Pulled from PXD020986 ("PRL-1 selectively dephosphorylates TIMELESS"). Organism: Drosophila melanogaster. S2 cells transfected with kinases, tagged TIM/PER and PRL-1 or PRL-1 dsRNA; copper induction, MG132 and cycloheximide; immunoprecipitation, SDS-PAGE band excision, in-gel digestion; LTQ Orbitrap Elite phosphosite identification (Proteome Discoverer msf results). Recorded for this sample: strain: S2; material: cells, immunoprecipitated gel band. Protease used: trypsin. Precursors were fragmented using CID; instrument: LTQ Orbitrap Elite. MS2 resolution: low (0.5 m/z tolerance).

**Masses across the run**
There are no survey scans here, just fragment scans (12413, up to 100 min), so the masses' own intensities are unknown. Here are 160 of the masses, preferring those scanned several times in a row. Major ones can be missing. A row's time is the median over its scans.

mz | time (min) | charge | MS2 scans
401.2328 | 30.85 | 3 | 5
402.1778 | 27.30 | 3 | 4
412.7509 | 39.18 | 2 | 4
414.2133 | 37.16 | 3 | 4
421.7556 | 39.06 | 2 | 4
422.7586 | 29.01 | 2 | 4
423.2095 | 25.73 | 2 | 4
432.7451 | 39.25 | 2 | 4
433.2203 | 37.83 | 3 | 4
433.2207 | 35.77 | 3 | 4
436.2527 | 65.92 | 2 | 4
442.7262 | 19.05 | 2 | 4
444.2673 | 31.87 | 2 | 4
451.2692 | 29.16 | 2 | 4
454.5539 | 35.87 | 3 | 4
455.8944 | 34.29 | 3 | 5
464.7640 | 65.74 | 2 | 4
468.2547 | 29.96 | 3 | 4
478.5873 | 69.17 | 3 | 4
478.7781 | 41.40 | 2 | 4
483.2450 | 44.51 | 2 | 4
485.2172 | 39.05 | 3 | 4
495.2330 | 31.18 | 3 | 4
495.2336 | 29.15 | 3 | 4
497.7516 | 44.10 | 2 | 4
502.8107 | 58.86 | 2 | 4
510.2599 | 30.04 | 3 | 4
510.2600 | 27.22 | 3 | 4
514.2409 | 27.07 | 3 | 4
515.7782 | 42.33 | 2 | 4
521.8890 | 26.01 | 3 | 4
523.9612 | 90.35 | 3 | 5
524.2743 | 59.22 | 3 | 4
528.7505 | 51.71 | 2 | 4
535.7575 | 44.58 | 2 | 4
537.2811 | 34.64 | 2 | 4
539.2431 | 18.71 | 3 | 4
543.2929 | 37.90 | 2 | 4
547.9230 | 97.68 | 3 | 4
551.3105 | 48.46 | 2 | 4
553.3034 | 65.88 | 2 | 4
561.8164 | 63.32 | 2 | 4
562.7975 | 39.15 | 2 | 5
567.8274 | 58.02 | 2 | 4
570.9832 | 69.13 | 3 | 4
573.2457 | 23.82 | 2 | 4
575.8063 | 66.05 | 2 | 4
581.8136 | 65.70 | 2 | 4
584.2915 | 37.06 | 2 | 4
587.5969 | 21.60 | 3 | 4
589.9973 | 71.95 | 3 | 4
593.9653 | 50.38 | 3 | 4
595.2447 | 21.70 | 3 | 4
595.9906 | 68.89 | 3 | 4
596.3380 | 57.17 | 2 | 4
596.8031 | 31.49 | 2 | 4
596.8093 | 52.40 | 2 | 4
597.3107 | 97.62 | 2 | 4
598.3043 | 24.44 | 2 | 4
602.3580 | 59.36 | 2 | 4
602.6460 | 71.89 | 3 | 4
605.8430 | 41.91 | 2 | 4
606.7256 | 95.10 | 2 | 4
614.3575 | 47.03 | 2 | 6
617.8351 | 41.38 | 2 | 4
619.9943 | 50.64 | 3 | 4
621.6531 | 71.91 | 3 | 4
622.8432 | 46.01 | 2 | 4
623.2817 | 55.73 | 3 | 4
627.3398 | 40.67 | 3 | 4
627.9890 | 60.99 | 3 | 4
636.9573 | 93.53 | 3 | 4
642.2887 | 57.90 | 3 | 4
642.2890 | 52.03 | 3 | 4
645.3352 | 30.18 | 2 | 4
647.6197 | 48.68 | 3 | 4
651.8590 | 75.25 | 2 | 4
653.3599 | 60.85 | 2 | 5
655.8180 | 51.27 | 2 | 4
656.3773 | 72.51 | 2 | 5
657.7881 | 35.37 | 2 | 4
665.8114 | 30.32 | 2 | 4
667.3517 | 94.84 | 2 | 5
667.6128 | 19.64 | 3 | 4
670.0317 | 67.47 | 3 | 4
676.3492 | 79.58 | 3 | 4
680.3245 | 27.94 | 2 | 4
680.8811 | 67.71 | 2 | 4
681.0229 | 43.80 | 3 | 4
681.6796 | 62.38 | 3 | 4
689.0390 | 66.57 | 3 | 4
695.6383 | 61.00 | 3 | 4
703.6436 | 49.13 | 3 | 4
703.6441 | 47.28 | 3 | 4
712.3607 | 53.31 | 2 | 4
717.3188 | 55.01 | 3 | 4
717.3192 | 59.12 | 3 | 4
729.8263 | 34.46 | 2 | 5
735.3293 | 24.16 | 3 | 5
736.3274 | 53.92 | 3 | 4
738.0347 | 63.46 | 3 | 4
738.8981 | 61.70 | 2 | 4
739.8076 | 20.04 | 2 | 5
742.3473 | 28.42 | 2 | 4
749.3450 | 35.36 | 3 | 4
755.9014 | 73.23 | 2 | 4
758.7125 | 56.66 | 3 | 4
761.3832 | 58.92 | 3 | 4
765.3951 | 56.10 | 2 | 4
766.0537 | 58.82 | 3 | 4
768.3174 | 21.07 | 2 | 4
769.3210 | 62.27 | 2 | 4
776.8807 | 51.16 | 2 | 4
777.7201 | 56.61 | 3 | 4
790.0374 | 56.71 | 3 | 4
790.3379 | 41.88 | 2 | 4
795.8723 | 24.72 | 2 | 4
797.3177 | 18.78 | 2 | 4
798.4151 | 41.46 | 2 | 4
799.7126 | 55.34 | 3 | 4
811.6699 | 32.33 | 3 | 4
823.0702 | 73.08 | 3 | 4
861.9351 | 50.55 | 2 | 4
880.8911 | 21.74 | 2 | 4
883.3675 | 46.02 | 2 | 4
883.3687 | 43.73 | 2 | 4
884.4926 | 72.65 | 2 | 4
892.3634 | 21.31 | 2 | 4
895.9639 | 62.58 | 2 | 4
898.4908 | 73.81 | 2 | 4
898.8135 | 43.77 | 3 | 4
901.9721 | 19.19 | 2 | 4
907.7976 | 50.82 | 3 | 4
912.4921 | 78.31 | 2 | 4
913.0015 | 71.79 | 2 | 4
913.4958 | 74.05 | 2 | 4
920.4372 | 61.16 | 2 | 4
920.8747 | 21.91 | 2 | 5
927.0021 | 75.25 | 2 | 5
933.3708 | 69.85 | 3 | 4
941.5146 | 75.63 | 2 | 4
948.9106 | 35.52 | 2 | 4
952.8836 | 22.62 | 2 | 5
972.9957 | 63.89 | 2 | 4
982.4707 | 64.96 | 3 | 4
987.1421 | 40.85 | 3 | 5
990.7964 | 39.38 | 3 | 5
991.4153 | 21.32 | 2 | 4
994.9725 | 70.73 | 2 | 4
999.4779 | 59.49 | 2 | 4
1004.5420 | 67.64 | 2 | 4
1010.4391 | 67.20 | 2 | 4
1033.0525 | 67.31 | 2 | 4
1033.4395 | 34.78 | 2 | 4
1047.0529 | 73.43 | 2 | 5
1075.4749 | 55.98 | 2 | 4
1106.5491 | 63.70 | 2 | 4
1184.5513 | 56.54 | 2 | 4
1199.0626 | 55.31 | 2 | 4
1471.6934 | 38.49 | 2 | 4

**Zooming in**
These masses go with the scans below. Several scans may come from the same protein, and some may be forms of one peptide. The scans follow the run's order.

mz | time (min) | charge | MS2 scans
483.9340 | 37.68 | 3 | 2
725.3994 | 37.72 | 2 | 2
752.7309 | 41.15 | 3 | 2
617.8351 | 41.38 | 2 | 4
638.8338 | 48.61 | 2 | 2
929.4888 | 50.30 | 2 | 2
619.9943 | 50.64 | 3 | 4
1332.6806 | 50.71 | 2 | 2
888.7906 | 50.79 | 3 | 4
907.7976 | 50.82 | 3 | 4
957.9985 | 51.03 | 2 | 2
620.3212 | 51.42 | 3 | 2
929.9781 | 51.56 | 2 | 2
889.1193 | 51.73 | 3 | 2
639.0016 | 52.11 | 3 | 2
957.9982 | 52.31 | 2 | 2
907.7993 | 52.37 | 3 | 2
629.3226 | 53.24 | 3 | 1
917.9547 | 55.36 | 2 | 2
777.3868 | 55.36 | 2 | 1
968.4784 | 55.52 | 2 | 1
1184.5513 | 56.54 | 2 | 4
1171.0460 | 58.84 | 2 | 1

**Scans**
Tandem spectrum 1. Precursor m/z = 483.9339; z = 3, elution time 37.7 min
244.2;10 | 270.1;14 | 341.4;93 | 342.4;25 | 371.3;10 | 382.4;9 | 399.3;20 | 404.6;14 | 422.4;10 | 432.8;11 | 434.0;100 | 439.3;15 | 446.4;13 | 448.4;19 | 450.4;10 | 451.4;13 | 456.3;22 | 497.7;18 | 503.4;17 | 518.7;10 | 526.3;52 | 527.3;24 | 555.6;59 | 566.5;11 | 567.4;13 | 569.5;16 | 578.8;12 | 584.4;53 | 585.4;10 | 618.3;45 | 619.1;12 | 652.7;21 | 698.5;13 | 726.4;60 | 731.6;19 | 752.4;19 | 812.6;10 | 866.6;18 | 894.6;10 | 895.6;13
Candidate: SKPVTAPAELDPPK
Assignment confidence: 99%
Peak labels: {"244.2": "y2", "341.4": "y3", "456.3": "y4", "698.5": "y6", "866.6": "y8", "434.0": "y8^2", "618.3": "y12^2", "584.4": "b6", "497.7": "b10^2", "555.6": "b11^2", "652.7": "b13^2", "439.3": "y4-17", "566.5": "b6-18", "567.4": "b6-17", "569.5": "y5 or y11^2", "752.4": "b8 or y7-17", "585.4": "b6+i"}

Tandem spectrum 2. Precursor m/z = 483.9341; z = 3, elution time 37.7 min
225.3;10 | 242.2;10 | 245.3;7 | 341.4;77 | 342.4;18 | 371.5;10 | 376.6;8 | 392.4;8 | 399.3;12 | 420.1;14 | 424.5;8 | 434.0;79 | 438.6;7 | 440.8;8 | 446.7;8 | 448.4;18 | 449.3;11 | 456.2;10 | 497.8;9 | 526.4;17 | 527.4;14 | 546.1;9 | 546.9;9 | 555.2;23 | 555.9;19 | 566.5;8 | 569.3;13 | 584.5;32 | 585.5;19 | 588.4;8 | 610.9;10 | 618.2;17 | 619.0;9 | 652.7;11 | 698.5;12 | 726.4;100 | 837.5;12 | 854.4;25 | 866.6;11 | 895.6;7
Same precursor as scan 1 and at about the same time. Recurring here: scan 1's b6, b10^2, b13^2, y4, y6, y8, y8^2 and y12^2.
Candidate: SKPVTAPAELDPPK
Assignment confidence: 99%
Peak labels: {"456.2": "y4", "698.5": "y6", "866.6": "y8", "434.0": "y8^2", "618.2": "y12^2", "584.5": "b6", "497.8": "b10^2", "652.7": "b13^2", "566.5": "b6-18", "341.4": "y3 or b7^2", "569.3": "y5 or y11^2"}

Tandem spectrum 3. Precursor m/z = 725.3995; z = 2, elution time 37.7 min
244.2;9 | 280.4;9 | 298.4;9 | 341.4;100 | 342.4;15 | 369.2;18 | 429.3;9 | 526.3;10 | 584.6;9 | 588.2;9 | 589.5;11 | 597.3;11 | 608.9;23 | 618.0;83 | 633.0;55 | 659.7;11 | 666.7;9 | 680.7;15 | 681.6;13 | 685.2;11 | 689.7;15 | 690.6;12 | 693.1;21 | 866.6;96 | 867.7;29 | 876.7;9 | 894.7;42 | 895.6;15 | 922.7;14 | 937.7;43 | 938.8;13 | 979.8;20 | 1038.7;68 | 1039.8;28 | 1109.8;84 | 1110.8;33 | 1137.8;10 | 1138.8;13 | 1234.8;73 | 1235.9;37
The same neutral mass as scan 2, at another charge and at about the same time. Shared peaks include that scan's b6, y8 and y12^2.
Candidate: SKPVTAPAELDPPK
Assignment confidence: 99%
Peak labels: {"244.2": "y2", "341.4": "y3", "866.6": "y8", "937.7": "y9", "1038.7": "y10", "1137.8": "y11", "1234.8": "y12", "618.0": "y12^2", "584.6": "b6", "1109.8": "b11", "867.7": "y8+i", "938.8": "y9+i", "1039.8": "y10+i", "1110.8": "b11+i", "1235.9": "y12+i"}

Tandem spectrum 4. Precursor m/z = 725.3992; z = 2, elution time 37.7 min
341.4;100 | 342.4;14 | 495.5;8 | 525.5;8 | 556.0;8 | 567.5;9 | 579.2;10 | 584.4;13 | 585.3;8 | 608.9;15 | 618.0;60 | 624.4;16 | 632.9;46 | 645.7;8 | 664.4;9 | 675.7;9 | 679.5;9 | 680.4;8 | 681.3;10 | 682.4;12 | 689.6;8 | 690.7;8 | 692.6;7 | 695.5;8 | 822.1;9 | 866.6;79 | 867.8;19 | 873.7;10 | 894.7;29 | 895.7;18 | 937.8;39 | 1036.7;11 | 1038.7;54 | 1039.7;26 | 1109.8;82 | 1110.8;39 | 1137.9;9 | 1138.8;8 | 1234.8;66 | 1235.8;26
The same precursor as scan 3 and at about the same time. The peaks in common include scan 3's b11, y3, y8, y9, y10, y11, y12 and y12^2.
Candidate: SKPVTAPAELDPPK
Assignment confidence: 99%
Peak labels: {"341.4": "y3", "866.6": "y8", "937.8": "y9", "1038.7": "y10", "1137.9": "y11", "1234.8": "y12", "618.0": "y12^2", "682.4": "y13^2", "584.4": "b6", "1109.8": "b11", "495.5": "b5-18", "567.5": "b6-17", "664.4": "b7-17", "867.8": "y8+i", "1039.7": "y10+i", "1110.8": "b11+i", "1138.8": "y11+i", "1235.8": "y12+i"}

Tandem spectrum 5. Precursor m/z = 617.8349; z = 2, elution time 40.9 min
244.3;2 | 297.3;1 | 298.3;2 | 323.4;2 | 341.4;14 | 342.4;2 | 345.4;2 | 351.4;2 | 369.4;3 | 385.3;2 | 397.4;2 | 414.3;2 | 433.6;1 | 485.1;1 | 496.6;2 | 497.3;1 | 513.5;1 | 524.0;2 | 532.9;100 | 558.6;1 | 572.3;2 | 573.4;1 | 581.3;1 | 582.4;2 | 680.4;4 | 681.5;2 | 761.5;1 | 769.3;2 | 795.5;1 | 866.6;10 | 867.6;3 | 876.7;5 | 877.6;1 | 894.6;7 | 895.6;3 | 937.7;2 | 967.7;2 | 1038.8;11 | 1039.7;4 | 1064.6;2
Compared with scan 1, this peptide measures about 215.12 Da lighter. Shared peaks include that scan's y2, y3 and y8. Shifted by that mass: scan 1's b6 to 369.4 (b4 here).
Candidate: PVTAPAELDPPK
Assignment confidence: 99%
Peak labels: {"244.3": "y2", "341.4": "y3", "385.3": "y7^2", "866.6": "y8", "937.7": "y9", "1038.8": "y10", "298.3": "b3", "369.4": "b4", "894.6": "b9", "680.4": "y6-18", "351.4": "b4-18", "876.7": "b9-18", "867.6": "y8+i", "877.6": "b9-18+i", "895.6": "b9+i", "1039.7": "y10+i"}

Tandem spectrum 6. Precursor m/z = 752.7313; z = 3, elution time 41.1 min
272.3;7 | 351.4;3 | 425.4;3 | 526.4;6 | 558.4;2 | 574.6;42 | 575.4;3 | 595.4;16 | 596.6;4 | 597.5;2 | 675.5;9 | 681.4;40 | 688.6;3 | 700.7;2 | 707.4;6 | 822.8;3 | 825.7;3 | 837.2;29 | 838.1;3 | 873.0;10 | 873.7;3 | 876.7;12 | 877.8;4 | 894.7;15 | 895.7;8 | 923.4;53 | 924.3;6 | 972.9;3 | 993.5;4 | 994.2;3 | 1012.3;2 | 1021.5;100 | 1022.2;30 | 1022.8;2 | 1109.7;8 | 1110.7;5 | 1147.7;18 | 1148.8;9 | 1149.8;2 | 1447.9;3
Relative to scan 3, the neutral mass is about 806.39 Da heavier. The peaks in common include scan 3's b11. Shifted by that mass, divided by the ion's charge: that scan's y3 to 1147.7 (y10 here), y12^2 to 1021.5 (y19^2 here).
Candidate: SKPVTAPAELDPPKTEPPEPR
Assignment confidence: 99%
Peak labels: {"272.3": "y2", "595.4": "y5", "1147.7": "y10", "574.6": "y10^2", "688.6": "y12^2", "837.2": "y15^2", "923.4": "y17^2", "1021.5": "y19^2", "1109.7": "b11", "1012.3": "y19-18^2", "675.5": "y19-18^3 or y19-17^3", "681.4": "b7 or y19^3", "596.6": "y5+i", "1110.7": "b11+i", "1148.8": "y10+i"}

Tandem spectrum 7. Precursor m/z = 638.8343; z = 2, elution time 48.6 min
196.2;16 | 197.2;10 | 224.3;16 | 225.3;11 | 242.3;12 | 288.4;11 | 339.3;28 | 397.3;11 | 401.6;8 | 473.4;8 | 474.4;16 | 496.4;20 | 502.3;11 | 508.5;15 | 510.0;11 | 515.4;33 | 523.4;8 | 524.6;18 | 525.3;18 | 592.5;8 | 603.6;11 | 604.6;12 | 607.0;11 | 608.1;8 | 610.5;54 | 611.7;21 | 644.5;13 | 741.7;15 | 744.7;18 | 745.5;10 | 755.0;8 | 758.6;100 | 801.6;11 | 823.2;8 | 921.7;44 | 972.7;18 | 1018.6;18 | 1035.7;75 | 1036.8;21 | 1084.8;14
Candidate: QLNYNENLLR
Assignment confidence: 99%
Peak labels: {"288.4": "y2", "401.6": "y3", "515.4": "y4", "644.5": "y5", "758.6": "y6", "921.7": "y7", "1035.7": "y8", "242.3": "b2", "1018.6": "y8-17", "224.3": "b2-18", "339.3": "b3-17", "502.3": "b4-17", "1036.8": "y8+i"}

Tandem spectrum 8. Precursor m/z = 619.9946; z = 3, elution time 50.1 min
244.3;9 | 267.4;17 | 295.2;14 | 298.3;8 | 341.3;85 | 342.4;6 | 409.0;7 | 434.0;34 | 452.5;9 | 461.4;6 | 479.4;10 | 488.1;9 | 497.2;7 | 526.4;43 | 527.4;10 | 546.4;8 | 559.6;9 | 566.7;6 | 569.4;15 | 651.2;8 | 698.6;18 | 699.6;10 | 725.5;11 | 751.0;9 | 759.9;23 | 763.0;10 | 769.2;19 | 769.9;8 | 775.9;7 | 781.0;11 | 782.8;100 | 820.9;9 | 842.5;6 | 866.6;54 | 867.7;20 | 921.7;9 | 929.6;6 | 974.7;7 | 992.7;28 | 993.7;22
Relative to scan 3, the neutral mass is about 408.18 Da heavier. Shared peaks include scan 3's y2, y3 and y8. Shifted by that mass: that scan's b6 to 992.7 (b9 here).
Candidate: FFNSKPVTAPAELDPPK
Assignment confidence: 99%
Peak labels: {"244.3": "y2", "341.3": "y3", "569.4": "y5", "698.6": "y6", "866.6": "y8", "434.0": "y8^2", "725.5": "y14^2", "782.8": "y15^2", "295.2": "b2", "921.7": "b8", "461.4": "b8^2", "992.7": "b9", "497.2": "b9^2", "759.9": "b14^2", "479.4": "b4-17", "452.5": "b8-18^2", "974.7": "b9-18", "488.1": "b9-18^2", "267.4": "a2", "699.6": "y6+i", "867.7": "y8+i", "993.7": "b9+i"}

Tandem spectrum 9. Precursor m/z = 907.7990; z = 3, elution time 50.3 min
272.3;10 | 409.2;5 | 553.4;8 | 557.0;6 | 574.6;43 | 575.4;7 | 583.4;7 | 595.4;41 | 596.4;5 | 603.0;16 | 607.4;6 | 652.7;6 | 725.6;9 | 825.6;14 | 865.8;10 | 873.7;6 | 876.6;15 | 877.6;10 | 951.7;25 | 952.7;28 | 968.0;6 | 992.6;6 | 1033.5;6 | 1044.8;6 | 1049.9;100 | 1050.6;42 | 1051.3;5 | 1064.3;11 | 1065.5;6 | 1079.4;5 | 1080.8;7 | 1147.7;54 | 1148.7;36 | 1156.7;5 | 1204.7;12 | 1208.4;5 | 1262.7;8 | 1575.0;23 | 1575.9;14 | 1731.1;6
Candidate: FFNSKPVTAPAE[Carbamidomethyl]LDPPKTEPPEPR
Assignment confidence: 25%
Other candidates: FFNSKPVTAPAELD[Carbamidomethyl]PPKTEPPEPR, 10%
These differ only in where the modification sits.
Peak labels, assuming the first: {"272.3": "y2", "595.4": "y5", "825.6": "y7", "1050.6": "y9", "1147.7": "y10", "574.6": "y10^2", "1262.7": "y11", "865.8": "y15^2", "951.7": "y17^2", "1049.9": "y19^2", "409.2": "b3", "992.6": "b9", "1575.0": "b14", "1064.3": "b19^2", "1033.5": "y9-17", "607.4": "b5-17", "1148.7": "y10+i", "1575.9": "b14+i"}

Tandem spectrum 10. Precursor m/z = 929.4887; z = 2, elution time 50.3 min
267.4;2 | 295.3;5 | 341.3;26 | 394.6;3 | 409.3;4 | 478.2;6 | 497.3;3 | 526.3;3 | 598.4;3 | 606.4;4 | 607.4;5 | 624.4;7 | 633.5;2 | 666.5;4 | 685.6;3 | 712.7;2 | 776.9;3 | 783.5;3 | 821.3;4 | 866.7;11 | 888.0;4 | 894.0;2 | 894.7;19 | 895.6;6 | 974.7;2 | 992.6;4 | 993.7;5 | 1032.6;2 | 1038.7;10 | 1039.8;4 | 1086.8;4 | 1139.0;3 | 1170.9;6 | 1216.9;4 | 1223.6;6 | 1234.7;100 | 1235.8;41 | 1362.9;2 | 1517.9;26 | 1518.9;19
Same neutral mass as scan 8, at another charge and at about the same time. Shared peaks include scan 8's b2, b9, y3 and y8.
Candidate: FFNSKPVTAPAELDPPK
Assignment confidence: 90%
Peak labels: {"341.3": "y3", "866.7": "y8", "1038.7": "y10", "1234.7": "y12", "1362.9": "y13", "295.3": "b2", "409.3": "b3", "624.4": "b5", "992.6": "b9", "1517.9": "b14", "606.4": "b5-18", "607.4": "b5-17", "974.7": "b9-18", "267.4": "a2", "1039.8": "y10+i", "1235.8": "y12+i", "1518.9": "b14+i"}

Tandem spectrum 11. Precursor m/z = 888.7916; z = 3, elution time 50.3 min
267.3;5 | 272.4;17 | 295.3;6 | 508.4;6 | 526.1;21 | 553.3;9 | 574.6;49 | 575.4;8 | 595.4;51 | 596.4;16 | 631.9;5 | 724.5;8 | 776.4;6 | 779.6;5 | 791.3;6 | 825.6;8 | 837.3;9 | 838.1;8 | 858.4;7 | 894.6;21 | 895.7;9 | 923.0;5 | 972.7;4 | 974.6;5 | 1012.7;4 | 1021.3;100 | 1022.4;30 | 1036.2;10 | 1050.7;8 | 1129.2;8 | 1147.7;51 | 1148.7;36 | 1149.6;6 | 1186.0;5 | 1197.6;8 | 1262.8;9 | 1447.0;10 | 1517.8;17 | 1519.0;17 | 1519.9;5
Relative to scan 6, this peptide measures about 408.18 Da heavier. Shared peaks include that scan's y2, y5, y10, y10^2, y15^2, y17^2 and y19^2. Moved by the same mass: that scan's b11 to 1517.8 (b14 here).
Candidate: FFNSKPVTAPAELDPPKTEPPEPR
Assignment confidence: 99%
Peak labels: {"272.4": "y2", "595.4": "y5", "724.5": "y6", "825.6": "y7", "1050.7": "y9", "1147.7": "y10", "574.6": "y10^2", "1262.8": "y11", "631.9": "y11^2", "837.3": "y15^2", "923.0": "y17^2", "972.7": "y18^2", "1021.3": "y19^2", "1186.0": "y22^2", "295.3": "b2", "1517.8": "b14", "779.6": "y14-18^2", "974.6": "b9-18", "267.3": "a2", "526.1": "y9^2 or y14^3", "596.4": "y5+i", "1148.7": "y10+i", "1519.0": "b14+i"}

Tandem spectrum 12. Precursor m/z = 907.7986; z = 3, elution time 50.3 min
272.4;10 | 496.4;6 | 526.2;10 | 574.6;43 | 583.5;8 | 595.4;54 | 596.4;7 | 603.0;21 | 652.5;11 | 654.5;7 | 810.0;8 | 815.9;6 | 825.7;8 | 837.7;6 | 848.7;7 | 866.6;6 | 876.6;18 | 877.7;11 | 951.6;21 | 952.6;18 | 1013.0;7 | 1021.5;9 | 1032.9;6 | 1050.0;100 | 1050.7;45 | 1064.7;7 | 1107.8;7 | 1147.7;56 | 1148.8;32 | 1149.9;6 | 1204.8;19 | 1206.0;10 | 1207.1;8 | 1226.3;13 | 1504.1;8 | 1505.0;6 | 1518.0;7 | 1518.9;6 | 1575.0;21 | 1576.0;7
Candidate: FFNSKPVTAPAELD[Carbamidomethyl]PPKTEPPEPR
Assignment confidence: 15%
Other candidates: FFNSKPVTAPAE[Carbamidomethyl]LDPPKTEPPEPR, 10%; [Carbamidomethyl]-FFNSKPVTAPAELDPPKTEPPEPR, 10%
These differ only in where the modification sits.
Peak labels, assuming the first: {"272.4": "y2", "595.4": "y5", "825.7": "y7", "526.2": "y9^2", "1147.7": "y10", "574.6": "y10^2", "951.6": "y17^2", "1050.0": "y19^2", "810.0": "y22^3", "496.4": "b4", "1575.0": "b14", "1032.9": "y9-18", "596.4": "y5+i", "1148.8": "y10+i", "1576.0": "b14+i"}

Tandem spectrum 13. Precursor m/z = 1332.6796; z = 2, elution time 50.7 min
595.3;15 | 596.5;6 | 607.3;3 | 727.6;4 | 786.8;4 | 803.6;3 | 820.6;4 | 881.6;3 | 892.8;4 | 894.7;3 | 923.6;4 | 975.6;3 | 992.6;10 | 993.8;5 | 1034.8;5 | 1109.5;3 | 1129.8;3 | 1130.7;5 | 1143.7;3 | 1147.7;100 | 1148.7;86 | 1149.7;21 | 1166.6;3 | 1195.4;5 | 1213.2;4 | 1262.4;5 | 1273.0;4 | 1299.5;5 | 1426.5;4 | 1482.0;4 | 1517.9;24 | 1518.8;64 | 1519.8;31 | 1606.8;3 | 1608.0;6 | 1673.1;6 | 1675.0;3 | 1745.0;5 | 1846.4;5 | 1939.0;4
The same neutral mass as scan 11, at another charge and at about the same time. The peaks in common include that scan's b14, y5 and y10.
Candidate: FFNSKPVTAPAELDPPKTEPPEPR
Assignment confidence: 60%
Peak labels: {"595.3": "y5", "1147.7": "y10", "1673.1": "y15", "820.6": "b7", "992.6": "b9", "1517.9": "b14", "1129.8": "y10-18", "1130.7": "y10-17", "607.3": "b5-17", "803.6": "b7-17", "975.6": "b9-17", "1143.7": "b11-17", "993.8": "b9+i", "1148.7": "y10+i"}

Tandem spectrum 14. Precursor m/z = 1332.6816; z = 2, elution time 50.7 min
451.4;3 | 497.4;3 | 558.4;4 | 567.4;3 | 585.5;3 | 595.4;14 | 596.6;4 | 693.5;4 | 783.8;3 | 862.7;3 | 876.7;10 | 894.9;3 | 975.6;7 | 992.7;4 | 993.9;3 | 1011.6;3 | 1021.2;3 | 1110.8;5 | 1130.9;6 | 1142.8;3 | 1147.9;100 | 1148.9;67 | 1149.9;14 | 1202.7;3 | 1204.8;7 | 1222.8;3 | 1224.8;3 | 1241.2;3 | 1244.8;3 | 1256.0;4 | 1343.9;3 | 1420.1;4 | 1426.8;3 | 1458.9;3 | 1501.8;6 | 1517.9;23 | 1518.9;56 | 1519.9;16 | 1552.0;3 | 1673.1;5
Same neutral mass as scan 11, in a different charge state and at about the same time. Shared peaks include scan 11's b14, y5, y10 and y19^2.
Candidate: FFNSKPVTAPAELDPPKTEPPEPR
Assignment confidence: 60%
Peak labels: {"595.4": "y5", "1147.9": "y10", "1673.1": "y15", "1021.2": "y19^2", "992.7": "b9", "1517.9": "b14", "1130.9": "y10-17", "1244.8": "y11-18", "975.6": "b9-17", "1142.8": "b11-18", "693.5": "a6", "1148.9": "y10+i"}

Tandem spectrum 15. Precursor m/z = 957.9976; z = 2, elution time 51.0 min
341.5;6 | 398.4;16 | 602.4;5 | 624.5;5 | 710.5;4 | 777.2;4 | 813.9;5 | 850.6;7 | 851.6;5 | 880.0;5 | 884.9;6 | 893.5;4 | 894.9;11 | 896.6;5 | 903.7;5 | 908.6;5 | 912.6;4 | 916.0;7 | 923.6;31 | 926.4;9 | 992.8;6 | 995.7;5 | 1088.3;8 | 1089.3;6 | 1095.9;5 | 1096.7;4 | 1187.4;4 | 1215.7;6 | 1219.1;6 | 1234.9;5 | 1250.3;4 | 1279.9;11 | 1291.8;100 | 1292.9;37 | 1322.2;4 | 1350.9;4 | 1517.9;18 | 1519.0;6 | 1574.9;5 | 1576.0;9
Candidate: FFNSKPVTAPAELDPPK[Carbamidomethyl]
Assignment confidence: 10%
Other candidates: FFNSKPVTAPAELD[Carbamidomethyl]PPK, 10%; FFNSKPVTAPAE[Carbamidomethyl]LDPPK, 10%
These differ only in where the modification sits.
Peak labels, assuming the first: {"398.4": "y3", "923.6": "y8", "1095.9": "y10", "1291.8": "y12", "710.5": "y13^2", "884.9": "y16^2", "624.5": "b5", "992.8": "b9", "1517.9": "b14", "903.7": "b8-18", "1096.7": "y10+i", "1292.9": "y12+i", "1519.0": "b14+i"}

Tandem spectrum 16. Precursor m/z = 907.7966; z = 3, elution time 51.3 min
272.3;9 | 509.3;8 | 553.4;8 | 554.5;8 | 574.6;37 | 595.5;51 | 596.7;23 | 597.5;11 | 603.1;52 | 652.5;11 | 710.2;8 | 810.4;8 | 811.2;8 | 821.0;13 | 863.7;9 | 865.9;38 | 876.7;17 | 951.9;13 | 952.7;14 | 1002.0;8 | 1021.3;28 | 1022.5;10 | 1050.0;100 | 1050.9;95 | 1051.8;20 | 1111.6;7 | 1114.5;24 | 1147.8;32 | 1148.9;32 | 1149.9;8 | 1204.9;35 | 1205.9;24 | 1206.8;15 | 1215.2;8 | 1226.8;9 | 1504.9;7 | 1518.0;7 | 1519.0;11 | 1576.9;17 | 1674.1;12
Candidate: not identified

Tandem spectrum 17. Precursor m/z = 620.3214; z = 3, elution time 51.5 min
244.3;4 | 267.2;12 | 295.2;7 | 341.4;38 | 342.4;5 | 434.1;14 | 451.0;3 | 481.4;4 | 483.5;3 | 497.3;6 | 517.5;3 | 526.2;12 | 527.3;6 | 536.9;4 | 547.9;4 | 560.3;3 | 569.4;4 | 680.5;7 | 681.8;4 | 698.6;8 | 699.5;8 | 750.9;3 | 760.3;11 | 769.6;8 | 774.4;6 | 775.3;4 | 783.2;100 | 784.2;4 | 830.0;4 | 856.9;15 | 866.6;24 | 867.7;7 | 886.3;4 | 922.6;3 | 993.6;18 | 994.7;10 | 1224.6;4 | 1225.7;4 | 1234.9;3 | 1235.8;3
Against scan 10, the neutral mass is about 0.98 Da heavier. Shared peaks include that scan's b2, y3, y8 and y12.
Candidate: FFN[Deamidated]SKPVTAPAELDPPK
Assignment confidence: 95%
Peak labels: {"244.3": "y2", "341.4": "y3", "698.6": "y6", "769.6": "y7", "866.6": "y8", "434.1": "y8^2", "1234.9": "y12", "783.2": "y15^2", "295.2": "b2", "497.3": "b4", "922.6": "b8", "993.6": "b9", "760.3": "b14^2", "680.5": "y6-18", "536.9": "b10-18^2", "267.2": "a2", "856.9": "b16^2 or y16^2", "867.7": "y8+i", "994.7": "b9+i", "1235.8": "y12+i"}

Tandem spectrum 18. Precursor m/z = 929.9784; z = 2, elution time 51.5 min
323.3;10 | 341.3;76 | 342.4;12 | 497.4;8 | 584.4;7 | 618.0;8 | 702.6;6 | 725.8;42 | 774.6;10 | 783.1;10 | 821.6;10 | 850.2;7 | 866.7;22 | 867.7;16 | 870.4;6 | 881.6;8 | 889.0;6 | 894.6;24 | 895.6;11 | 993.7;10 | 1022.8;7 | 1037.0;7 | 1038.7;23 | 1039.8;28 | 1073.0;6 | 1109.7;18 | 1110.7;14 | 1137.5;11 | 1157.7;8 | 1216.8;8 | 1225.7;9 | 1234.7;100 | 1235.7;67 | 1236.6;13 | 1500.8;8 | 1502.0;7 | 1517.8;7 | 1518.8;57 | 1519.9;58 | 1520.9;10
The same neutral mass as scan 17, in a different charge state and at about the same time. Recurring here: scan 17's b4, b9, y3, y8, y12 and y15^2.
Candidate: FFN[Deamidated]SKPVTAPAELDPPK
Assignment confidence: 95%
Peak labels: {"341.3": "y3", "866.7": "y8", "1038.7": "y10", "1137.5": "y11", "1234.7": "y12", "618.0": "y12^2", "725.8": "y14^2", "783.1": "y15^2", "497.4": "b4", "821.6": "b7", "993.7": "b9", "702.6": "b13^2", "1518.8": "b14", "323.3": "y3-18", "1216.8": "y12-18", "1500.8": "b14-18", "894.6": "a8", "867.7": "y8+i", "1235.7": "y12+i", "1502.0": "b14-18+i", "1519.9": "b14+i"}

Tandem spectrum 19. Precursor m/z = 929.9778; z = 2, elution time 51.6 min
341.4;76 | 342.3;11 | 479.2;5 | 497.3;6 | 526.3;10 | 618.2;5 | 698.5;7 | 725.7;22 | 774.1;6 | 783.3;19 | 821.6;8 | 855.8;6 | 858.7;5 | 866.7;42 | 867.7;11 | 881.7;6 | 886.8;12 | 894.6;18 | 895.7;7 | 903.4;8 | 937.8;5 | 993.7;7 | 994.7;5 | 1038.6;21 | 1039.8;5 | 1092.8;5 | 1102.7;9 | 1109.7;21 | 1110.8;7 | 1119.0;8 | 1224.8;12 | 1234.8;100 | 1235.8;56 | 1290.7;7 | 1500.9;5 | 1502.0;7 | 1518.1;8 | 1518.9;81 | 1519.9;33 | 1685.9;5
Same precursor as scan 18 and at about the same time. The peaks in common include scan 18's b14, y3, y8, y10, y12, y12^2, y14^2 and y15^2.
Candidate: FFN[Deamidated]SKPVTAPAELDPPK
Assignment confidence: 90%
Peak labels: {"341.4": "y3", "698.5": "y6", "866.7": "y8", "937.8": "y9", "1038.6": "y10", "1234.8": "y12", "618.2": "y12^2", "725.7": "y14^2", "783.3": "y15^2", "497.3": "b4", "821.6": "b7", "993.7": "b9", "1290.7": "b12", "1518.9": "b14", "774.1": "y15-18^2", "479.2": "b4-18", "1500.9": "b14-18", "1502.0": "b14-17", "894.6": "a8", "867.7": "y8+i", "994.7": "b9+i", "1039.8": "y10+i", "1235.8": "y12+i", "1519.9": "b14+i"}

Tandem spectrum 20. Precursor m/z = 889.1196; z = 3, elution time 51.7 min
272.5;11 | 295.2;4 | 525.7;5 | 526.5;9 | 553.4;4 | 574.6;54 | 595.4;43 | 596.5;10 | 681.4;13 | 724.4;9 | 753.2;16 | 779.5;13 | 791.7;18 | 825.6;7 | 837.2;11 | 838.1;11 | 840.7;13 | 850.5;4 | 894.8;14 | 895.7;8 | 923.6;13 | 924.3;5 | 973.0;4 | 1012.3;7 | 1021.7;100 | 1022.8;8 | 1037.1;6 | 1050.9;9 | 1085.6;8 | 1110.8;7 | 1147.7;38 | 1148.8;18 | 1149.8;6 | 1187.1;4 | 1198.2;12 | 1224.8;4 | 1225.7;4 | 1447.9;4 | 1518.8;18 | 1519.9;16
Candidate: unassigned

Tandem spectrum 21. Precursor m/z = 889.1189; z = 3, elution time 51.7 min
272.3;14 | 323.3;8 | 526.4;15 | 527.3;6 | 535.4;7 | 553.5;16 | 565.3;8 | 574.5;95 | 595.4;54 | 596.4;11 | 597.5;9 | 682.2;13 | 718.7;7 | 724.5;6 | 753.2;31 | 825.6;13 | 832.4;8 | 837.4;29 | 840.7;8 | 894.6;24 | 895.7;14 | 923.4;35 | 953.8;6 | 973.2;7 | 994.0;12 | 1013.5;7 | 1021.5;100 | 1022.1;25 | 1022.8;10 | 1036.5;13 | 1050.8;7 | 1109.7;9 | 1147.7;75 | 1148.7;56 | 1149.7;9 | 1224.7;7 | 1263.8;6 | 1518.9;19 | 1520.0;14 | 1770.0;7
Candidate: no reliable match

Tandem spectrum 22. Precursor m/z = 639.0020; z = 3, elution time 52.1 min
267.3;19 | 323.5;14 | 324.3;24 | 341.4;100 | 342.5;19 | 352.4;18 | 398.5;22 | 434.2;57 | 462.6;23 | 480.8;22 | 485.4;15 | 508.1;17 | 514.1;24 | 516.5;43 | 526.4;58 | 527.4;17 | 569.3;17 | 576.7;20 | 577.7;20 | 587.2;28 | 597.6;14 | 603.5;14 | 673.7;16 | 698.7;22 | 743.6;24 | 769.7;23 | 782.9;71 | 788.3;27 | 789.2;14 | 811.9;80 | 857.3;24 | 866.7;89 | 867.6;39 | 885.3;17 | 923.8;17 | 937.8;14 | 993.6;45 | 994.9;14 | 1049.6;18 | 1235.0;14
Against scan 10, the neutral mass is about 57.02 Da heavier. Shared peaks include that scan's y3, y8 and y12. Moved by the same mass: scan 10's b2 to 352.4, b9 to 1049.6.
Candidate: [Carbamidomethyl]-FFNSKPVTAPAELDPPK
Assignment confidence: 65%
Peak labels: {"341.4": "y3", "698.7": "y6", "769.7": "y7", "866.7": "y8", "434.2": "y8^2", "937.8": "y9", "1235.0": "y12", "352.4": "b2", "1049.6": "b9", "788.3": "b14^2", "885.3": "b16^2", "323.5": "y3-18", "324.3": "a2 or y3-17", "569.3": "y5 or y11^2", "867.6": "y8+i"}

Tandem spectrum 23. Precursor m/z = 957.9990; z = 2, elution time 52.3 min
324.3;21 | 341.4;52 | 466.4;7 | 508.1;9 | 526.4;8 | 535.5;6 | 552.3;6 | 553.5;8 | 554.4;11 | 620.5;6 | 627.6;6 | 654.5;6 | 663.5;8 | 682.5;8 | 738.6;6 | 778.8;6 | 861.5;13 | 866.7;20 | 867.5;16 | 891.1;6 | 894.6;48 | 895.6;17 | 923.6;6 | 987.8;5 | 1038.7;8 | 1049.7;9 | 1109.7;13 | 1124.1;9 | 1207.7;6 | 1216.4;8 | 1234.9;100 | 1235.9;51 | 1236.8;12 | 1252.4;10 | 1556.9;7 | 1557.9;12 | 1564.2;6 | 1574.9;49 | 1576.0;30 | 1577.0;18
Against scan 10, this peptide measures about 57.02 Da heavier. Recurring here: scan 10's y3, y8, y10 and y12. Shifted by that mass: that scan's b3 to 466.4, b9 to 1049.7, b14 to 1574.9.
Candidate: [Carbamidomethyl]-FFNSKPVTAPAELDPPK
Assignment confidence: 65%
Peak labels: {"341.4": "y3", "866.7": "y8", "1038.7": "y10", "1234.9": "y12", "1564.2": "y15", "466.4": "b3", "553.5": "b4", "1049.7": "b9", "1574.9": "b14", "535.5": "b4-18", "663.5": "b5-18", "1556.9": "b14-18", "1557.9": "b14-17", "324.3": "a2 or y3-17", "1235.9": "y12+i", "1576.0": "b14+i"}

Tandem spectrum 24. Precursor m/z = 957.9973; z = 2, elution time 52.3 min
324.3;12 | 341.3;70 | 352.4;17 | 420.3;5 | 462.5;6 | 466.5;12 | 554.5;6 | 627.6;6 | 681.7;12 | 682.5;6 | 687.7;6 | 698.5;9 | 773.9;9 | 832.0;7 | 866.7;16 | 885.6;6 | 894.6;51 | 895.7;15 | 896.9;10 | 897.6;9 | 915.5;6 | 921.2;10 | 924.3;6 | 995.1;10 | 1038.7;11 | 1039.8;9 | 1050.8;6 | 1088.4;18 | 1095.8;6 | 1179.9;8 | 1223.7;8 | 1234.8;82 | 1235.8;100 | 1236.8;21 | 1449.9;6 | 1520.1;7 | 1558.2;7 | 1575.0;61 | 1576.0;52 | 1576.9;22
Candidate: [Carbamidomethyl]-FFNSKPVTAPAELDPPK
Assignment confidence: 35%
Peak labels: {"341.3": "y3", "698.5": "y6", "866.7": "y8", "1038.7": "y10", "1234.8": "y12", "1449.9": "y14", "352.4": "b2", "466.5": "b3", "1575.0": "b14", "1558.2": "b14-17", "324.3": "a2", "1039.8": "y10+i", "1576.0": "b14+i"}

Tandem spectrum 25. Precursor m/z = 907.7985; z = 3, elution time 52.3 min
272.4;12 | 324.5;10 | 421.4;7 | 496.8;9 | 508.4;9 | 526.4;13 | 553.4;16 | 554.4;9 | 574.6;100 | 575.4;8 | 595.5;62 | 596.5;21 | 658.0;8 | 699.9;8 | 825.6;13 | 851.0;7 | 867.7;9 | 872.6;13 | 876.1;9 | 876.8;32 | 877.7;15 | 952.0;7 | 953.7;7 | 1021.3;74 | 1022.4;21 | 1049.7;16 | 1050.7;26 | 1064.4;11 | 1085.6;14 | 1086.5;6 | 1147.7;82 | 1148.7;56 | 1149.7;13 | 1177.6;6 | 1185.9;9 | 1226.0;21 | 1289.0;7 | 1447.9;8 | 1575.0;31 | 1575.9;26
Relative to scan 11, the neutral mass is about 57.02 Da heavier. Recurring here: that scan's y2, y5, y7, y9, y10, y19^2 and y22^2. Shifted by that mass: scan 11's b14 to 1575.0.
Candidate: [Carbamidomethyl]-FFNSKPVTAPAELDPPKTEPPEPR
Assignment confidence: 70%
Peak labels: {"272.4": "y2", "595.5": "y5", "825.6": "y7", "953.7": "y8", "1050.7": "y9", "1147.7": "y10", "872.6": "y16^2", "1021.3": "y19^2", "1085.6": "y20^2", "1185.9": "y22^2", "553.4": "b4", "1049.7": "b9", "1575.0": "b14", "1064.4": "b19^2", "1226.0": "b22^2", "1177.6": "y22-17^2", "876.1": "b16-18^2", "596.5": "y5+i", "1148.7": "y10+i"}

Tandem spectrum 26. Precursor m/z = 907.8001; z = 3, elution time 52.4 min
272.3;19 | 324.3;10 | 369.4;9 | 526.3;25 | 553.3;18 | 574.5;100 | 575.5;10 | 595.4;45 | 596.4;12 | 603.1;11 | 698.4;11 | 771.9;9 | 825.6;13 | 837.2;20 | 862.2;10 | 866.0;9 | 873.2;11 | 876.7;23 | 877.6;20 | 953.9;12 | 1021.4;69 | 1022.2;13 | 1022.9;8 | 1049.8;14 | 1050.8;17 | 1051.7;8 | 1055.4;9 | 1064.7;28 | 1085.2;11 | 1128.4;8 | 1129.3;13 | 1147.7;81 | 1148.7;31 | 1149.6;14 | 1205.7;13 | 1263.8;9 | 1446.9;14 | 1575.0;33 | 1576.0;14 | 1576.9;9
Against scan 11, the neutral mass is about 57.03 Da heavier. The peaks in common include scan 11's y2, y5, y7, y9, y10, y15^2 and y19^2. Shifted by that mass: that scan's b14 to 1575.0.
Candidate: [Carbamidomethyl]-FFNSKPVTAPAELDPPKTEPPEPR
Assignment confidence: 70%
Peak labels: {"272.3": "y2", "595.4": "y5", "825.6": "y7", "953.9": "y8", "1050.8": "y9", "1147.7": "y10", "837.2": "y15^2", "1021.4": "y19^2", "1085.2": "y20^2", "553.3": "b4", "1049.8": "b9", "1575.0": "b14", "1055.4": "b19-18^2", "324.3": "a2", "596.4": "y5+i", "1051.7": "y9+i", "1148.7": "y10+i"}

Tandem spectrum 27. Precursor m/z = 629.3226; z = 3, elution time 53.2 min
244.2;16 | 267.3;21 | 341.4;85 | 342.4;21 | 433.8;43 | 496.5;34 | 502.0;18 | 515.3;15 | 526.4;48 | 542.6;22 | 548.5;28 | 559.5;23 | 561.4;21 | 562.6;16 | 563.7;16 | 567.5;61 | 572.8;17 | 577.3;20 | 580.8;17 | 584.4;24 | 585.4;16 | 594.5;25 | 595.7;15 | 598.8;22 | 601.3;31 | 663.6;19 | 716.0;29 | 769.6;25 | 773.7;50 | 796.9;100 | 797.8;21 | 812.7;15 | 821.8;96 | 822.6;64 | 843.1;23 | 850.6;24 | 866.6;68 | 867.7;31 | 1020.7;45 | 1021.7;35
Candidate: FFNS[Formyl]KPVTAPAELDPPK
Assignment confidence: 35%
Other candidates: [Formyl]-FFNSKPVTAPAELDPPK, 25%; FFNSKPVT[Formyl]APAELDPPK, 25%
These differ only in where the modification sits.
Peak labels, assuming the first: {"244.2": "y2", "341.4": "y3", "769.6": "y7", "866.6": "y8", "433.8": "y8^2", "796.9": "y15^2", "580.8": "y16^3", "1020.7": "b9", "559.5": "b10^2", "716.0": "b13^2", "773.7": "b14^2", "821.8": "b15^2", "502.0": "b9-18^2", "267.3": "a2", "867.7": "y8+i", "1021.7": "b9+i"}

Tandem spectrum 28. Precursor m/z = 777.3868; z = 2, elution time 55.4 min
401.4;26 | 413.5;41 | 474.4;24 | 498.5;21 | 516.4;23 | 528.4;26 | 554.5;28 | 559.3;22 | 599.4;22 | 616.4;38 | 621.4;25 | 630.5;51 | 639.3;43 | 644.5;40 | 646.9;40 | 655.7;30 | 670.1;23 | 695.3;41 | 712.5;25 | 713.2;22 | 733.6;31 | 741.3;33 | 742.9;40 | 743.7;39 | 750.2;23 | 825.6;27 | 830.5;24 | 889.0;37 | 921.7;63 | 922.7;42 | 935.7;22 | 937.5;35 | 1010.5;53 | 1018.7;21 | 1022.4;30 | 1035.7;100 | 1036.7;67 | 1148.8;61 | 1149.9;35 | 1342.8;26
Compared with scan 7, the neutral mass is about 277.11 Da heavier. Recurring here: scan 7's y3, y5, y7 and y8.
Candidate: YNQLNYNENLLR
Assignment confidence: 99%
Peak labels: {"401.4": "y3", "644.5": "y5", "921.7": "y7", "1035.7": "y8", "1148.8": "y9", "639.3": "y10^2", "498.5": "y4-17", "1018.7": "y8-17", "616.4": "b5-17", "922.7": "y7+i", "1036.7": "y8+i", "1149.9": "y9+i"}

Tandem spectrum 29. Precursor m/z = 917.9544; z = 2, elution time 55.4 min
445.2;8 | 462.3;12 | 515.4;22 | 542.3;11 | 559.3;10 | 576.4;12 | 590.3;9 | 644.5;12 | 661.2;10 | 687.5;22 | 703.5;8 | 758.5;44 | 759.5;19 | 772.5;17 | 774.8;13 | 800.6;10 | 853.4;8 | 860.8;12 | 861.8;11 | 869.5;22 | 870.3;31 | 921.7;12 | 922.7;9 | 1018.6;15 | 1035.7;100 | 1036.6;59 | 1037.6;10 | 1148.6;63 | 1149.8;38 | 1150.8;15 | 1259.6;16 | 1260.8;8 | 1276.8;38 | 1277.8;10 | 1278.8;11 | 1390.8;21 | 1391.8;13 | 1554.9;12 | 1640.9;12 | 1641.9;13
Compared with scan 28, this peptide measures about 281.14 Da heavier. The peaks in common include scan 28's y5, y7, y8 and y9.
Candidate: PPSYNQLNYNENLLR
Assignment confidence: 99%
Peak labels: {"515.4": "y4", "644.5": "y5", "758.5": "y6", "921.7": "y7", "1035.7": "y8", "1148.6": "y9", "1276.8": "y10", "1390.8": "y11", "1640.9": "y13", "869.5": "y14^2", "559.3": "b5", "687.5": "b6", "800.6": "b7", "1018.6": "y8-17", "860.8": "y14-18^2", "542.3": "b5-17", "772.5": "a7", "759.5": "y6+i", "922.7": "y7+i", "1036.6": "y8+i", "1149.8": "y9+i", "1277.8": "y10+i", "1391.8": "y11+i", "1641.9": "y13+i"}

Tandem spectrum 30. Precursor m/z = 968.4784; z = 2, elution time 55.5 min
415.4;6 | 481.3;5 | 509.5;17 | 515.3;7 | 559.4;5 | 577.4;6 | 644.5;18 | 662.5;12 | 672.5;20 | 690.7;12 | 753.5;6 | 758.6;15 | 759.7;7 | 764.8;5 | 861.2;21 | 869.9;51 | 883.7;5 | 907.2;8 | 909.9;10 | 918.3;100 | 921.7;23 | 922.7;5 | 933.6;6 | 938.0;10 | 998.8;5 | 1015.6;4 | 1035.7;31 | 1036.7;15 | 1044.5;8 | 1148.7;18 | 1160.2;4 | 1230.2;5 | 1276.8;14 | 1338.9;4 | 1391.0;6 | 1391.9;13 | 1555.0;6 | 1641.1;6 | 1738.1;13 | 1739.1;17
Relative to scan 29, this peptide measures about 101.05 Da heavier. The peaks in common include that scan's y6, y7, y8, y9, y10, y11, y13 and y14^2.
Candidate: TPPSYNQLNYNENLLR
Assignment confidence: 99%
Peak labels: {"644.5": "y5", "758.6": "y6", "921.7": "y7", "1035.7": "y8", "1148.7": "y9", "1276.8": "y10", "1391.0": "y11", "1641.1": "y13", "1738.1": "y14", "869.9": "y14^2", "918.3": "y15^2", "1015.6": "b9", "509.5": "y8-18^2", "883.7": "b8-18", "759.7": "y6+i", "922.7": "y7+i", "1036.7": "y8+i", "1739.1": "y14+i"}

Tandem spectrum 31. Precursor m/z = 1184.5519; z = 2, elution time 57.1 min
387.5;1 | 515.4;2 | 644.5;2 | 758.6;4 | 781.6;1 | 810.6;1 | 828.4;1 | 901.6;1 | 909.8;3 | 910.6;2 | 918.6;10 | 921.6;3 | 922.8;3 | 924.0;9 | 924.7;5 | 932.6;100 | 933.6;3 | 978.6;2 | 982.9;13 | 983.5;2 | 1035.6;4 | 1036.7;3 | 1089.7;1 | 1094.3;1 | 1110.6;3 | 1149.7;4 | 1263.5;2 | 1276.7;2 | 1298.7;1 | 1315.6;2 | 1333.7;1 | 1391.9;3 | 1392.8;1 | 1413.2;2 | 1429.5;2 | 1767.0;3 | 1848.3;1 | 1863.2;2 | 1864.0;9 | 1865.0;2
Candidate: SSTETPPS[Formyl]YNQLNYNENLLR
Assignment confidence: 25%
Other candidates: SSTET[Formyl]PPSYNQLNYNENLLR, 5%
These differ only in where the modification sits.
Peak labels, assuming the first: {"515.4": "y4", "644.5": "y5", "758.6": "y6", "921.6": "y7", "1035.6": "y8", "1276.7": "y10", "1863.2": "y15", "982.9": "y16^2", "978.6": "b9", "1333.7": "b12", "1315.6": "b12-18", "1036.7": "y8+i"}

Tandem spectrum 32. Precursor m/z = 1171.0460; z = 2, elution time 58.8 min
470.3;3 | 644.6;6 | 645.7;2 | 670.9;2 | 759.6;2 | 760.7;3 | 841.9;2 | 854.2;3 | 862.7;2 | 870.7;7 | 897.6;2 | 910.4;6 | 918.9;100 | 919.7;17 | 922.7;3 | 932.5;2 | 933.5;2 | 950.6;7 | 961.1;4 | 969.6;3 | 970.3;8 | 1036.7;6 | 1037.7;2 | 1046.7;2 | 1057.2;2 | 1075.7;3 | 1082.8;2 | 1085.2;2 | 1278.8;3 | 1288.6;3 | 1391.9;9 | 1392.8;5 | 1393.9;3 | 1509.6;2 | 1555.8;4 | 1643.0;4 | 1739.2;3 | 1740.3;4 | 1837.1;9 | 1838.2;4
Candidate: SSTETPPSYNQLNYN[Deamidated]ENLLR
Assignment confidence: 60%
Other candidates: SSTETPPSYNQLNYNEN[Deamidated]LLR, 25%
These differ only in where the modification sits.
Peak labels, assuming the first: {"644.6": "y5", "759.6": "y6", "922.7": "y7", "1036.7": "y8", "1391.9": "y11", "918.9": "y15^2", "950.6": "b9", "932.5": "b9-18", "1046.7": "b10-18", "1288.6": "b12-17", "645.7": "y5+i", "1037.7": "y8+i", "1392.8": "y11+i"}

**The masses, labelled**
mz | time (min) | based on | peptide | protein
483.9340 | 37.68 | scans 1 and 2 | SKPVTAPAELDPPK | per
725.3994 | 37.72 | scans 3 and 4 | SKPVTAPAELDPPK | per
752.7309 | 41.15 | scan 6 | SKPVTAPAELDPPKTEPPEPR | per
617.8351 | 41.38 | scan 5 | PVTAPAELDPPK | per
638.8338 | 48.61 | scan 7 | QLNYNENLLR | per
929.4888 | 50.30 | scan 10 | FFNSKPVTAPAELDPPK | per
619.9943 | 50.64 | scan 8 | FFNSKPVTAPAELDPPK | per
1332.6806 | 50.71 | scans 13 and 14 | FFNSKPVTAPAELDPPKTEPPEPR (uncertain) | per, if the peptide is right
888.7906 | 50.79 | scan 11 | FFNSKPVTAPAELDPPKTEPPEPR | per
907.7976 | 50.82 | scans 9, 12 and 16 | FFNSKPVTAPAE[Carbamidomethyl]LDPPKTEPPEPR (only a guess) | per, if the peptide is right
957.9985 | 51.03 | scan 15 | FFNSKPVTAPAELDPPK[Carbamidomethyl] (only a guess) | per, if the peptide is right
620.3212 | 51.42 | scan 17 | FFN[Deamidated]SKPVTAPAELDPPK | per
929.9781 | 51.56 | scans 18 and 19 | FFN[Deamidated]SKPVTAPAELDPPK | per
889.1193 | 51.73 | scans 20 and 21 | no label | -
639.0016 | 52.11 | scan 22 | [Carbamidomethyl]-FFNSKPVTAPAELDPPK (uncertain) | per, if the peptide is right
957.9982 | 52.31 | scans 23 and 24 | [Carbamidomethyl]-FFNSKPVTAPAELDPPK (uncertain) | per, if the peptide is right
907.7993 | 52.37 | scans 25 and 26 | [Carbamidomethyl]-FFNSKPVTAPAELDPPKTEPPEPR (uncertain) | per, if the peptide is right
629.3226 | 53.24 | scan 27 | FFNS[Formyl]KPVTAPAELDPPK (site uncertain) | per
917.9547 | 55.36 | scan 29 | PPSYNQLNYNENLLR | per
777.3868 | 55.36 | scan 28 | YNQLNYNENLLR | per
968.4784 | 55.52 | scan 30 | TPPSYNQLNYNENLLR | per
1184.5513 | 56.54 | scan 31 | SSTETPPS[Formyl]YNQLNYNENLLR (only a guess) | per, if the peptide is right
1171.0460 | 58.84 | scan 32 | SSTETPPSYNQLNYN[Deamidated]ENLLR (site uncertain) | per

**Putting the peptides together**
- Scans 1, 2, 3, 4, 5, 6, 7, 8, 10, 11, 17, 18, 19, 27, 28, 29, 30 and 32: 10 peptides of Period circadian protein (per, P07663). These scans cover residues 606-649 of its 1224 residues. Scans 9, 12, 13, 14, 15, 22, 23, 24, 25, 26 and 31 may belong here too.